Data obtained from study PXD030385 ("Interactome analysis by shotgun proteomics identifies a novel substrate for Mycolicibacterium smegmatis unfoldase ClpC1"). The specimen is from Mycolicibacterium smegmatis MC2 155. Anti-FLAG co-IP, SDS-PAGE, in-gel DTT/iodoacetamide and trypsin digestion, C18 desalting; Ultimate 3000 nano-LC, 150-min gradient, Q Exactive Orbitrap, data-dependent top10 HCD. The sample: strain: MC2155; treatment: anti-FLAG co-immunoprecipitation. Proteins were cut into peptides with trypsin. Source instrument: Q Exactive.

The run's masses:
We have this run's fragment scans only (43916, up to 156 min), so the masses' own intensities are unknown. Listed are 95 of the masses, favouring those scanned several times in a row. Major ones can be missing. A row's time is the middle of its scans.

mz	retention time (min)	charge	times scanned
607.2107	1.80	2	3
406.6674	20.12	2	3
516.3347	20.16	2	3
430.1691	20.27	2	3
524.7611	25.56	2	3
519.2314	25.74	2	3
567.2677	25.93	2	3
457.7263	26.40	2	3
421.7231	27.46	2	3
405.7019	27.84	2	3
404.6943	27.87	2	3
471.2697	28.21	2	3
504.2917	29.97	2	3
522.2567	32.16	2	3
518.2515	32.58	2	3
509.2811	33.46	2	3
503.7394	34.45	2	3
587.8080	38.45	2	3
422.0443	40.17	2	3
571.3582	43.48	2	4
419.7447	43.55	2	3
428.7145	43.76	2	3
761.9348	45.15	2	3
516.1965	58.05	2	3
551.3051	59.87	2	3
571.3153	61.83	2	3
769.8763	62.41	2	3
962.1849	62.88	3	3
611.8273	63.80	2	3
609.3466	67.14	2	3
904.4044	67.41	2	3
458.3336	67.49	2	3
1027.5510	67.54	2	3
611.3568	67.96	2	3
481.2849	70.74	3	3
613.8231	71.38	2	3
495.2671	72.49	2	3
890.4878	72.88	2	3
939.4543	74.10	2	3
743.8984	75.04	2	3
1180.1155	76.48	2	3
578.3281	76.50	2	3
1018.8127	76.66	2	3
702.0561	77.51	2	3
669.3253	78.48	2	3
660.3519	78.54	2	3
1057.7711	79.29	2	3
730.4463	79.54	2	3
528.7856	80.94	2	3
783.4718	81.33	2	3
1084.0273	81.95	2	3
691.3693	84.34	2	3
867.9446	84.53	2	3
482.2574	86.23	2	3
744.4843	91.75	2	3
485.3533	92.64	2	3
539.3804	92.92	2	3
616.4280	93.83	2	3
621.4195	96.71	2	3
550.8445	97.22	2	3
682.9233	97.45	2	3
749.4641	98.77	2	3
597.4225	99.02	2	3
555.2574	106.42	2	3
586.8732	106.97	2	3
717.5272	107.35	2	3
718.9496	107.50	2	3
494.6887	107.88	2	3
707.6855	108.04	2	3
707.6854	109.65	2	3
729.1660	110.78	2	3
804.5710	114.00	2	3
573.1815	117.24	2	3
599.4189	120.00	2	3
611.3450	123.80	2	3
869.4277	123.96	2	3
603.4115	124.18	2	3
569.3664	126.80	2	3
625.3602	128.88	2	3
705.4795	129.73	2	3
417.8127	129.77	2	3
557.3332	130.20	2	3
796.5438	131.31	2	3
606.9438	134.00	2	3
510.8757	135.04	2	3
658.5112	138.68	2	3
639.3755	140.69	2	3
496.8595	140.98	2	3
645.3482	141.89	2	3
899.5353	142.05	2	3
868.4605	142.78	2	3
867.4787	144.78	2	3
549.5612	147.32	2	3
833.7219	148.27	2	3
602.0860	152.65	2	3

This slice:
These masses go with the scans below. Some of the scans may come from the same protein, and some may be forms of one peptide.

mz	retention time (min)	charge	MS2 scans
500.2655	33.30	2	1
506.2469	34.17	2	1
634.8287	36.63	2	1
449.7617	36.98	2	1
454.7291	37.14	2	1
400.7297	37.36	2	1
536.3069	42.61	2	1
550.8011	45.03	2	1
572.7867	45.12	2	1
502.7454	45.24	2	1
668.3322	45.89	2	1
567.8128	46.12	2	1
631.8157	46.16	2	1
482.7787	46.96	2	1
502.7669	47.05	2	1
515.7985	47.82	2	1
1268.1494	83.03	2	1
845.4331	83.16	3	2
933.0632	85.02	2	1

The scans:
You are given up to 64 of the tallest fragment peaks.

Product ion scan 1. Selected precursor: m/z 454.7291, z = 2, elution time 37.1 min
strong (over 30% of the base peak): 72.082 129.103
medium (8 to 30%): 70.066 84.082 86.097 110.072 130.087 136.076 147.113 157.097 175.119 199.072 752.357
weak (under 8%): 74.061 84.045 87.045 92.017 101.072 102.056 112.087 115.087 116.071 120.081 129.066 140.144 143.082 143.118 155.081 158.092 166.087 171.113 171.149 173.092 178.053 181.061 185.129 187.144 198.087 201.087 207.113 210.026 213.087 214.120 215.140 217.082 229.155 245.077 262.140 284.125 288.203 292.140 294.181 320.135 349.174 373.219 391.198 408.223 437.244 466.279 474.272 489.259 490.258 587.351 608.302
Rank 1: GVGSAENFK
Estimated probability: 99%
Source protein: Electron transfer flavoprotein alpha-subunit (etfA, I7FZT6)
Assigned peaks: 147.113 = y1; 294.181 = y2; 408.223 = y3; 608.302 = y5; 752.357 = y7; 157.097 = b2; 214.120 = b3; 130.087 = y1-NH3; 391.198 = y3-NH3; 129.103 = a2; 173.092 = internal AE-CO; 201.087 = internal AE; 72.082 = V immonium; 84.045 = E-H2O immonium; 84.082 = K-NH3 immonium; 102.056 = E immonium; 120.081 = F immonium

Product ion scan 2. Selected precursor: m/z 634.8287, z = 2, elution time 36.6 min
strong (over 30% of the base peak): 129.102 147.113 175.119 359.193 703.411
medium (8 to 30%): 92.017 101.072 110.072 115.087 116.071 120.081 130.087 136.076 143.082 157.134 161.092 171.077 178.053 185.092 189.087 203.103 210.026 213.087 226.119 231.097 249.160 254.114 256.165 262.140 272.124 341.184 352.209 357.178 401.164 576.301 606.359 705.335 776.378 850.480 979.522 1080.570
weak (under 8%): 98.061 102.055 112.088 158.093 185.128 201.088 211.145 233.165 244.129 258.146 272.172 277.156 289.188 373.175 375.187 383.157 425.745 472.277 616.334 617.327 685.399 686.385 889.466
Rank 1: STTEFPTTTKR
Estimated probability: 99%
Source protein: Decaprenylphosphoryl-beta-D-ribose oxidase (dprE1, A0R607)
Assigned peaks: 175.119 = y1; 606.359 = y5; 703.411 = y6; 352.209 = y6 2+; 850.480 = y7; 425.745 = y7 2+; 979.522 = y8; 1080.570 = y9; 189.087 = b2; 158.093 = y1-NH3; 685.399 = y6-H2O; 686.385 = y6-NH3; 171.077 = b2-H2O; 272.124 = b3-H2O; 401.164 = b4-H2O; 161.092 = a2; 262.140 = a3; 102.055 = E immonium; 112.088 = R-NH3 immonium; 120.081 = F immonium

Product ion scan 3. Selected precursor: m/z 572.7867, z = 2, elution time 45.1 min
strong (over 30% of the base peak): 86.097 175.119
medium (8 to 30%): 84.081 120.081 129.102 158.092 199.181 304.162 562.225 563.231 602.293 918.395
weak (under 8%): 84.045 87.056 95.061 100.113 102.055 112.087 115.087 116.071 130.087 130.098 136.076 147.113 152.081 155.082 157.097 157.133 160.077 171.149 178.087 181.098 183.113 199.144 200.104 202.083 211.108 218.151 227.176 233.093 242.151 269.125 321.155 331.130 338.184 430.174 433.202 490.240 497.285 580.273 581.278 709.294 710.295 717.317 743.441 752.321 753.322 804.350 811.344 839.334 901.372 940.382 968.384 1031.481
Rank 1: ILNSDTYYR
Estimated probability: 99%
Source protein: Monooxygenase (MSMEG_1030, A0QR91)
Assigned peaks: 175.119 = y1; 338.184 = y2; 602.293 = y4; 717.317 = y5; 804.350 = y6; 918.395 = y7; 1031.481 = y8; 227.176 = b2; 158.092 = y1-NH3; 321.155 = y2-NH3; 901.372 = y7-NH3; 199.181 = a2; 202.083 = internal NS; 86.097 = L/I immonium; 87.056 = N immonium; 112.087 = R-NH3 immonium; 136.076 = Y immonium

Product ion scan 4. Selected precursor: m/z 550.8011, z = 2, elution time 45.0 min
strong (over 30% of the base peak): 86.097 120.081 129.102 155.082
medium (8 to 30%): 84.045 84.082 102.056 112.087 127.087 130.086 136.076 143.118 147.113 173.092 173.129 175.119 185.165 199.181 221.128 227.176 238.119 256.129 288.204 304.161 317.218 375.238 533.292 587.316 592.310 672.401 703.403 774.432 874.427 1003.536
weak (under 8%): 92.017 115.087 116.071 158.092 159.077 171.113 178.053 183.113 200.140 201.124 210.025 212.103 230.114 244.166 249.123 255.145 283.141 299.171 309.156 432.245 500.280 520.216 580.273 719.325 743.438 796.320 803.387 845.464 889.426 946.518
Rank 1: PGTAAGLTDGLK
Estimated probability: 99%
Source protein: Electron transfer flavoprotein alpha-subunit (etfA, I7FZT6)
Assigned peaks: 147.113 = y1; 317.218 = y3; 432.245 = y4; 533.292 = y5; 703.403 = y7; 774.432 = y8; 845.464 = y9; 946.518 = y10; 1003.536 = y11; 155.082 = b2; 256.129 = b3; 129.102 = y1-H2O; 130.086 = y1-NH3; 238.119 = b3-H2O; 309.156 = b4-H2O; 127.087 = a2; 212.103 = internal GTA-H2O; 230.114 = internal GTA; 84.082 = K-NH3 immonium; 86.097 = L/I immonium

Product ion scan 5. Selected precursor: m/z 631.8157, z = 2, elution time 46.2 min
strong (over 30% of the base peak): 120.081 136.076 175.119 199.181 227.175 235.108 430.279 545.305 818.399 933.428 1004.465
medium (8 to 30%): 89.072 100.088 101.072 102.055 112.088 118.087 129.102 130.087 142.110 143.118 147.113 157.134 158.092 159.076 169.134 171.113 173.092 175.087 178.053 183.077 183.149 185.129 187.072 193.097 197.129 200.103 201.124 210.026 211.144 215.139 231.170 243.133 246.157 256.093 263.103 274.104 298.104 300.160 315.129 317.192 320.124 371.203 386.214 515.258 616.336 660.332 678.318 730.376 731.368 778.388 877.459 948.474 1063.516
Rank 1: AQDAFNAELQR
Estimated probability: 90%
Source protein: Monooxygenase (MSMEG_1030, A0QR91)
Assigned peaks: 175.119 = y1; 545.305 = y4; 616.336 = y5; 730.376 = y6; 877.459 = y7; 948.474 = y8; 1063.516 = y9; 200.103 = b2; 315.129 = b3; 158.092 = y1-NH3; 300.160 = y5-NH3 2+; 183.077 = b2-NH3; 298.104 = b3-NH3; 101.072 = Q immonium; 102.055 = E immonium; 112.088 = R-NH3 immonium; 120.081 = F immonium

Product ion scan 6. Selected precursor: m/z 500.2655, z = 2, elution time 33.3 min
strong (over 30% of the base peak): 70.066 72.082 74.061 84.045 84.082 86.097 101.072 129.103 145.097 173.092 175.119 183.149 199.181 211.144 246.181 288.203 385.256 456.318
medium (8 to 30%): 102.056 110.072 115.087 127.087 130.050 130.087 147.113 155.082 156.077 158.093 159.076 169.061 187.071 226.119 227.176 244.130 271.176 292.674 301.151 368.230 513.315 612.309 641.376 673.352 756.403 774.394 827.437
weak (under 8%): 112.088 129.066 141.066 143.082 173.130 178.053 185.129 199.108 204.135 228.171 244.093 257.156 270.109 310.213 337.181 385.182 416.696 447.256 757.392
Rank 1: TAADQQPIR
Estimated probability: 99%
Source protein: Monooxygenase (MSMEG_1030, A0QR91)
Assigned peaks: 175.119 = y1; 288.203 = y2; 385.256 = y3; 513.315 = y4; 641.376 = y5; 756.403 = y6; 827.437 = y7; 173.092 = b2; 244.130 = b3; 158.093 = y1-NH3; 271.176 = y2-NH3; 368.230 = y3-NH3; 155.082 = b2-H2O; 226.119 = b3-H2O; 74.061 = a1; 145.097 = a2; 115.087 = internal AA-CO; 143.082 = internal AA; 159.076 = internal AD-CO; 183.149 = internal PI-CO; 187.071 = internal AD; 211.144 = internal PI; 244.093 = internal DQ; 70.066 = P immonium; 84.045 = Q-NH3 immonium; 86.097 = L/I immonium; 101.072 = Q immonium; 112.088 = R-NH3 immonium

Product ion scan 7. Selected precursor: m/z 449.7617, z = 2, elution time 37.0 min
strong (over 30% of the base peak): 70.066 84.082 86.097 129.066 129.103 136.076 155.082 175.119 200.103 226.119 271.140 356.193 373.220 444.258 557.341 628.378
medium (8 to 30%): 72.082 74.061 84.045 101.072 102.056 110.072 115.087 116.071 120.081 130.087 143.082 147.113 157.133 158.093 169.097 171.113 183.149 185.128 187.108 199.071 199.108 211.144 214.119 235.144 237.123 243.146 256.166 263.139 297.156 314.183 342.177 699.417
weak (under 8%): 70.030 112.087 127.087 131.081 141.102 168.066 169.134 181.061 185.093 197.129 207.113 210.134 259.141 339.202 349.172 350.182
Rank 1: AGAAALAPTR
Estimated probability: 99%
Source protein: Monooxygenase (MSMEG_1030, A0QR91)
Assigned peaks: 175.119 = y1; 373.220 = y3; 444.258 = y4; 557.341 = y5; 628.378 = y6; 699.417 = y7; 129.066 = b2; 200.103 = b3; 271.140 = b4; 342.177 = b5; 158.093 = y1-NH3; 259.141 = y2-NH3; 356.193 = y3-NH3; 101.072 = a2; 243.146 = a4; 314.183 = a5; 115.087 = internal AA-CO; 141.102 = internal AP-CO; 143.082 = internal AA; 157.133 = internal AL-CO; 169.097 = internal AP; 171.113 = internal PT-CO; 185.128 = internal AL; 199.108 = internal PT; 214.119 = internal AAA; 256.166 = internal AAL; 70.066 = P immonium; 74.061 = T immonium; 86.097 = L/I immonium; 112.087 = R-NH3 immonium

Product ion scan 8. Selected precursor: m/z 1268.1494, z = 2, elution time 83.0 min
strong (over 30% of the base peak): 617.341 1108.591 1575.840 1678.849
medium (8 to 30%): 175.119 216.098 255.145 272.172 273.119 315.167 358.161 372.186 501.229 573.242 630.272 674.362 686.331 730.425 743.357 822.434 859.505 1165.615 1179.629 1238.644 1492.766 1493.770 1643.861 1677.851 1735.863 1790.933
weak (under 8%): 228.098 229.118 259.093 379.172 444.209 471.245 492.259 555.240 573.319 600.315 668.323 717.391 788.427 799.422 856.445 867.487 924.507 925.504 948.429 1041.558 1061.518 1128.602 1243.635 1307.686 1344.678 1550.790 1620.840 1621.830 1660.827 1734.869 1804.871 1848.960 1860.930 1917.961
Rank 1: GVGSAEN[Deamidated]FKIVEELADSLGGAVGASR with an M+1 precursor
Estimated probability: 30%
Not ruled out: GVGSAENFKIVEELADSLGGAVGASR with an M+2 precursor (5%); other (65%)
A deamidated peptide is hard to tell from a heavier isotope of the unmodified one.
Source protein: Electron transfer flavoprotein alpha-subunit (etfA, I7FZT6), if the peptide is right
Assigned peaks for the leading candidate: 175.119 = y1; 617.341 = y7; 674.362 = y8; 1643.861 = y17; 822.434 = y17 2+; 372.186 = b5; 501.229 = b6; 1660.827 = b16; 1860.930 = b18; 1917.961 = b19; 600.315 = y7-NH3; 216.098 = internal GSA; 315.167 = internal VGSA; 358.161 = internal VEE; 471.245 = internal IVEE

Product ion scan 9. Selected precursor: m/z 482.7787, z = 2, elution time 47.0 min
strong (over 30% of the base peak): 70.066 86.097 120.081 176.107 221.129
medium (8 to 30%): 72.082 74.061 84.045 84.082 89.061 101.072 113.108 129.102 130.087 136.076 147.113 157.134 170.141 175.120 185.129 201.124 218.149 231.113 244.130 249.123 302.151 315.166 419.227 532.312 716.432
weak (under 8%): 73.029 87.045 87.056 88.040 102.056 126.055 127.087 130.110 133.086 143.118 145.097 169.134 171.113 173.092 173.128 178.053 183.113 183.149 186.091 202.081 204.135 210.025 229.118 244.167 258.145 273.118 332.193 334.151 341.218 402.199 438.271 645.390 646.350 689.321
Rank 1: FTALLSNAK
Estimated probability: 99%
Source protein: Phosphoglycerate kinase (pgk, A0QWW3)
Assigned peaks: 147.113 = y1; 218.149 = y2; 332.193 = y3; 419.227 = y4; 532.312 = y5; 645.390 = y6; 716.432 = y7; 249.123 = b2; 129.102 = y1-H2O; 130.087 = y1-NH3; 201.124 = y2-NH3; 315.166 = y3-NH3; 402.199 = y4-NH3; 258.145 = y5-NH3 2+; 231.113 = b2-H2O; 302.151 = b3-H2O; 221.129 = a2; 145.097 = internal TA-CO; 157.134 = internal AL-CO; 173.092 = internal TA; 185.129 = internal AL; 202.081 = internal SN; 273.118 = internal SNA; 74.061 = T immonium; 84.082 = K-NH3 immonium; 86.097 = L/I immonium; 87.056 = N immonium; 120.081 = F immonium

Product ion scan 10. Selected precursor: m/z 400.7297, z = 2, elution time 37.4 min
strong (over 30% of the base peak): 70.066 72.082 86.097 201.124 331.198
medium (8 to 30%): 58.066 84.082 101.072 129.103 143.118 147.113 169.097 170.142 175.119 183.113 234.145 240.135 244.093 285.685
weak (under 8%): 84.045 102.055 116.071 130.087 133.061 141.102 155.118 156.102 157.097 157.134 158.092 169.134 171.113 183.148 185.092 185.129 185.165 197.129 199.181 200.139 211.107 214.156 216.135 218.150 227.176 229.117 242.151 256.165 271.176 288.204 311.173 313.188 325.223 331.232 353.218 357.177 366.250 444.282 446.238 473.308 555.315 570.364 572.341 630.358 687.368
Rank 1: LDQLPSK
Estimated probability: 99%
Source protein: Decaprenylphosphoryl-beta-D-ribose oxidase (dprE1, A0R607)
Assigned peaks: 147.113 = y1; 234.145 = y2; 331.198 = y3; 444.282 = y4; 572.341 = y5; 687.368 = y6; 229.117 = b2; 357.177 = b3; 129.103 = y1-H2O; 130.087 = y1-NH3; 216.135 = y2-H2O; 313.188 = y3-H2O; 555.315 = y5-NH3; 211.107 = b2-H2O; 201.124 = a2; 157.097 = internal PS-CO; 185.092 = internal PS; 214.156 = internal QL-CO; 242.151 = internal QL; 244.093 = internal DQ; 70.066 = P immonium; 84.045 = Q-NH3 immonium; 84.082 = K-NH3 immonium; 86.097 = L/I immonium; 101.072 = Q immonium

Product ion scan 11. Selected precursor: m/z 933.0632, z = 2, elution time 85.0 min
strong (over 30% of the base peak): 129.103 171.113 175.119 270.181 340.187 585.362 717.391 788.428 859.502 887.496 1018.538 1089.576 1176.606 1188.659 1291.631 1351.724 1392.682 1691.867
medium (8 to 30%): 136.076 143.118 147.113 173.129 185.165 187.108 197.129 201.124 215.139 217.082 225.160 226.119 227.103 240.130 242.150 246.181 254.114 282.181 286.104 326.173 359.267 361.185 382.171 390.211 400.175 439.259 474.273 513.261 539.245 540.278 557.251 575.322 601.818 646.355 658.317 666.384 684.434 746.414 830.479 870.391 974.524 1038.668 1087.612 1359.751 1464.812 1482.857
Rank 1: VAVIGTGASAIQIVPEIVK
Estimated probability: 99%
Source protein: Monooxygenase (MSMEG_1030, A0QR91)
Assigned peaks: 147.113 = y1; 246.181 = y2; 359.267 = y3; 585.362 = y5; 684.434 = y6; 1038.668 = y9; 1482.857 = y15; 171.113 = b2; 270.181 = b3; 129.103 = y1-H2O; 143.118 = a2

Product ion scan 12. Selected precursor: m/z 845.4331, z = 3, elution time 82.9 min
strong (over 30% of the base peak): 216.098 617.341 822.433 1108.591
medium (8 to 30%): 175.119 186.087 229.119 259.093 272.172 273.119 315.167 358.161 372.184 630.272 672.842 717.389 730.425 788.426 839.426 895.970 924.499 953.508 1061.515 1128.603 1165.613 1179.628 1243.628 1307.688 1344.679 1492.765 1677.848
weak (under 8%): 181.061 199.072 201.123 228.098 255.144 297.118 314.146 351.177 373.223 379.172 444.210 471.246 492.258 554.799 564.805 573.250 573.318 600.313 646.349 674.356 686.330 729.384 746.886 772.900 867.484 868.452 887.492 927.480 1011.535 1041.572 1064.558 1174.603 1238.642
Rank 1: unidentified

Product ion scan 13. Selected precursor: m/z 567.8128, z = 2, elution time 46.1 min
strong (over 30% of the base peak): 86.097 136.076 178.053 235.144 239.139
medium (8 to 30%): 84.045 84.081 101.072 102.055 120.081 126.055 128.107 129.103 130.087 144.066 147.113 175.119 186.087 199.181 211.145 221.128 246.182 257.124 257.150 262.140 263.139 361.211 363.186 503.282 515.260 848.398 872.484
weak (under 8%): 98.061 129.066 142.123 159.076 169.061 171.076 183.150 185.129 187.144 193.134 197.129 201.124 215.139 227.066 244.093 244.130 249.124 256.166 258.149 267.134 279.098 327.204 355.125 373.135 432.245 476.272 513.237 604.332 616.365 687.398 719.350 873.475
Rank 1: YVGQAIAAVDK
Estimated probability: 99%
Source protein: Monooxygenase (MSMEG_1030, A0QR91)
Assigned peaks: 147.113 = y1; 262.140 = y2; 361.211 = y3; 432.245 = y4; 503.282 = y5; 616.365 = y6; 687.398 = y7; 872.484 = y9; 263.139 = b2; 873.475 = b9; 129.103 = y1-H2O; 130.087 = y1-NH3; 244.130 = y2-H2O; 235.144 = a2; 185.129 = internal AI; 186.087 = internal GQ; 256.166 = internal AIA; 257.124 = internal GQA; 327.204 = internal AIAA; 84.045 = Q-NH3 immonium; 84.081 = K-NH3 immonium; 86.097 = L/I immonium; 101.072 = Q immonium; 136.076 = Y immonium

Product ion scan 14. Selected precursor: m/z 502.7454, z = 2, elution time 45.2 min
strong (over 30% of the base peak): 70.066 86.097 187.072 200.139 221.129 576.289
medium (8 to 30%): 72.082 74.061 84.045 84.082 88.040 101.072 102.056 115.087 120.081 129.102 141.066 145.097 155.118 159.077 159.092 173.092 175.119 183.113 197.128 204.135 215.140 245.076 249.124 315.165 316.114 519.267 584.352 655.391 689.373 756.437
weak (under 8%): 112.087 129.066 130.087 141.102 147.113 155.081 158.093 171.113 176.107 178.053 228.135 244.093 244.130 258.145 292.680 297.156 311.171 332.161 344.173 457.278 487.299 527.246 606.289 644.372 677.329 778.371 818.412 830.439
Rank 1: ADEIGGTWR
Estimated probability: 99%
Source protein: Monooxygenase (MSMEG_1030, A0QR91)
Assigned peaks: 175.119 = y1; 519.267 = y4; 576.289 = y5; 689.373 = y6; 818.412 = y7; 187.072 = b2; 316.114 = b3; 158.093 = y1-NH3; 344.173 = y2-NH3; 159.077 = a2; 228.135 = internal IGG; 74.061 = T immonium; 84.045 = E-H2O immonium; 86.097 = L/I immonium; 88.040 = D immonium; 102.056 = E immonium; 112.087 = R-NH3 immonium; 159.092 = W immonium

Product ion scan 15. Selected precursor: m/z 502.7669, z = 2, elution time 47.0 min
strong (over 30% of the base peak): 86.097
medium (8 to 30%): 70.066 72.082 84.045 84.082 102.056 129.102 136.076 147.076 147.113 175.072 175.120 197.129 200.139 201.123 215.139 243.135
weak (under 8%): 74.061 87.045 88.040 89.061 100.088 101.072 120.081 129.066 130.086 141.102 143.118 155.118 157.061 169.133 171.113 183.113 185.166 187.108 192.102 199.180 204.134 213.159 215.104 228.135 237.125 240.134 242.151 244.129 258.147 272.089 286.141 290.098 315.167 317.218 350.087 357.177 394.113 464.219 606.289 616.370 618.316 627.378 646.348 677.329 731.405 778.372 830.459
Rank 1: SSDVDALGLK
Estimated probability: 98%
Source protein: Phospho-2-dehydro-3-deoxyheptonate aldolase AroG (aroG, A0R033)
Assigned peaks: 147.113 = y1; 317.218 = y3; 616.370 = y6; 830.459 = y8; 175.072 = b2; 290.098 = b3; 129.102 = y1-H2O; 130.086 = y1-NH3; 157.061 = b2-H2O; 272.089 = b3-H2O; 147.076 = a2; 242.151 = internal ALG; 286.141 = internal VDA; 357.177 = internal DALG; 72.082 = V immonium; 84.082 = K-NH3 immonium; 86.097 = L/I immonium; 88.040 = D immonium

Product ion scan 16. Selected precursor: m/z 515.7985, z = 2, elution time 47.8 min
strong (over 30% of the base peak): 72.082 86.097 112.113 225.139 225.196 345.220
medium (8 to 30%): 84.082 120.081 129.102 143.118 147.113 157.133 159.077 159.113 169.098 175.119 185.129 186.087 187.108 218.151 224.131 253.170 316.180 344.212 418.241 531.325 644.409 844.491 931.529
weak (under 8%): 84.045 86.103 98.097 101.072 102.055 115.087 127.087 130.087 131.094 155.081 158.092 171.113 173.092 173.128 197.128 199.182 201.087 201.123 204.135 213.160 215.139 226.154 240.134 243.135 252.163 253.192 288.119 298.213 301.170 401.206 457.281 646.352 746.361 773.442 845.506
Rank 1: VSAELLTAAR
Estimated probability: 99%
Source protein: Electron transfer flavoprotein alpha-subunit (etfA, I7FZT6)
Assigned peaks: 175.119 = y1; 418.241 = y4; 531.325 = y5; 644.409 = y6; 844.491 = y8; 931.529 = y9; 187.108 = b2; 158.092 = y1-NH3; 169.098 = b2-H2O; 240.134 = b3-H2O; 159.113 = a2; 288.119 = internal SAE; 401.206 = internal SAEL; 72.082 = V immonium; 84.045 = E-H2O immonium; 86.097 = L/I immonium; 102.055 = E immonium

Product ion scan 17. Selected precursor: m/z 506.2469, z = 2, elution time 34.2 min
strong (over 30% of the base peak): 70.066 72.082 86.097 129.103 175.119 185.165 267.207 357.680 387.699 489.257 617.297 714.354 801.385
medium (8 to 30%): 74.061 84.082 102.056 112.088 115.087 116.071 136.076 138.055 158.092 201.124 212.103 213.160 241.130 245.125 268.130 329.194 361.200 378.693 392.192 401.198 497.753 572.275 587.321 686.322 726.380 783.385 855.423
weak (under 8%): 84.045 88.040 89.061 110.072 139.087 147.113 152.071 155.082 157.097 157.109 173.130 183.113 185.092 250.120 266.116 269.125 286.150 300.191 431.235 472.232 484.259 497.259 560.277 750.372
Rank 1: LDPNNEPGR
Estimated probability: 99%
Source protein: Phospho-2-dehydro-3-deoxyheptonate aldolase AroG (aroG, A0R033)
Assigned peaks: 175.119 = y1; 329.194 = y3; 572.275 = y5; 686.322 = y6; 783.385 = y7; 392.192 = y7 2+; 157.109 = y1-H2O; 158.092 = y1-NH3; 201.124 = a2; 70.066 = P immonium; 84.045 = E-H2O immonium; 86.097 = L/I immonium; 88.040 = D immonium; 102.056 = E immonium; 112.088 = R-NH3 immonium

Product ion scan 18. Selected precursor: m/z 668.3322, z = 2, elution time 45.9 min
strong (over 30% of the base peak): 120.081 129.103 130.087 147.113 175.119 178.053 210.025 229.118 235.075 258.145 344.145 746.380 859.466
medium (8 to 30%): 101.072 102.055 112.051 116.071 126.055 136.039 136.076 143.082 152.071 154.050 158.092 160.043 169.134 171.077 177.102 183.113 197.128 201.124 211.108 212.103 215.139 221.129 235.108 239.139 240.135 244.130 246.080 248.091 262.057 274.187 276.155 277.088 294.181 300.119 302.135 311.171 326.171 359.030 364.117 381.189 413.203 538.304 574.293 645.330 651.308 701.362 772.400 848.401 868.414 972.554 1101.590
Rank 1: SM[Oxidation]ELLTANGEVR
Estimated probability: 99%
Source protein: Decaprenylphosphoryl-beta-D-ribose oxidase (dprE1, A0R607)
Assigned peaks: 175.119 = y1; 274.187 = y2; 574.293 = y5; 645.330 = y6; 746.380 = y7; 859.466 = y8; 972.554 = y9; 1101.590 = y10; 235.075 = b2; 364.117 = b3; 158.092 = y1-NH3; 171.077 = b2-CH4SO; 300.119 = b3-CH4SO; 413.203 = b4-CH4SO; 102.055 = E immonium

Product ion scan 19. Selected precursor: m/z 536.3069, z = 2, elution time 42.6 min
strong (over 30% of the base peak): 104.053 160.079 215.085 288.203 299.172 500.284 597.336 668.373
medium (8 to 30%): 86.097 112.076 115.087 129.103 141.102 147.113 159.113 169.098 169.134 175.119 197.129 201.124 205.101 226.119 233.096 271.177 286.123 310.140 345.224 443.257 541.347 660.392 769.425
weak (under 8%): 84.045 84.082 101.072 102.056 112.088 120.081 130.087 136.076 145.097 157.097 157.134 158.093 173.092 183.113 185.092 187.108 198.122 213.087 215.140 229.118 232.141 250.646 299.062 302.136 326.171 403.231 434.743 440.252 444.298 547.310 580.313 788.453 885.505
Rank 1: VSPQLTEAVK
Estimated probability: 90%
Source protein: Electron transfer flavoprotein alpha-subunit (etfA, I7FZT6)
Assigned peaks: 147.113 = y1; 547.310 = y5; 660.392 = y6; 788.453 = y7; 885.505 = y8; 443.257 = y8 2+; 187.108 = b2; 129.103 = y1-H2O; 130.087 = y1-NH3; 434.743 = y8-NH3 2+; 169.098 = b2-H2O; 159.113 = a2; 84.045 = E-H2O immonium; 84.082 = K-NH3 immonium; 86.097 = L/I immonium; 101.072 = Q immonium; 102.056 = E immonium

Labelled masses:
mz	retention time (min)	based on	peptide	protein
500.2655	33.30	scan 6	TAADQQPIR	Monooxygenase (A0QR91)
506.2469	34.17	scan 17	LDPNNEPGR	aroG
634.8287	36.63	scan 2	STTEFPTTTKR	dprE1
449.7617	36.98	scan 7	AGAAALAPTR	Monooxygenase (A0QR91)
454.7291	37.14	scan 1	GVGSAENFK	etfA
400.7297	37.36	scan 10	LDQLPSK	dprE1
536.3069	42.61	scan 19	VSPQLTEAVK	etfA
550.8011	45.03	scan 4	PGTAAGLTDGLK	etfA
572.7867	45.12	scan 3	ILNSDTYYR	Monooxygenase (A0QR91)
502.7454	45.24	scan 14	ADEIGGTWR	Monooxygenase (A0QR91)
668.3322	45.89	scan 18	SM[Oxidation]ELLTANGEVR	dprE1
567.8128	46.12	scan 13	YVGQAIAAVDK	Monooxygenase (A0QR91)
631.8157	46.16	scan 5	AQDAFNAELQR	Monooxygenase (A0QR91)
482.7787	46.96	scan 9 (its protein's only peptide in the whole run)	FTALLSNAK	pgk (rests on one peptide)
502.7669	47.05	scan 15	SSDVDALGLK	aroG
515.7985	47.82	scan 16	VSAELLTAAR	etfA
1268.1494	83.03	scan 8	GVGSAEN[Deamidated]FKIVEELADSLGGAVGASR with an M+1 precursor (only a guess)	etfA, if the peptide is right
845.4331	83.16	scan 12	unknown	-
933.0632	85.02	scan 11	VAVIGTGASAIQIVPEIVK	Monooxygenase (A0QR91)

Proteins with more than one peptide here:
- Scans 1, 4, 16 and 19: 4 peptides of Electron transfer flavoprotein alpha-subunit (etfA, I7FZT6). These scans cover residues 18-27, 40-51, 207-215 and 305-314 of its 318 residues. Scan 8 may belong here too.
- Scans 2, 10 and 18: 3 peptides of Decaprenylphosphoryl-beta-D-ribose oxidase (dprE1, A0R607). These scans cover residues 2-12, 147-158 and 252-258 of its 460 residues.
- Scans 3, 5, 6, 7, 11, 13 and 14: 7 peptides of Monooxygenase (MSMEG_1030, A0QR91). These scans cover residues 2-10, 42-50, 178-196, 294-302, 410-430 and 432-442 of its 499 residues.
- Scans 15 and 17: 2 peptides of Phospho-2-dehydro-3-deoxyheptonate aldolase AroG (aroG, A0R033). These scans cover residues 136-145 and 325-333 of its 464 residues.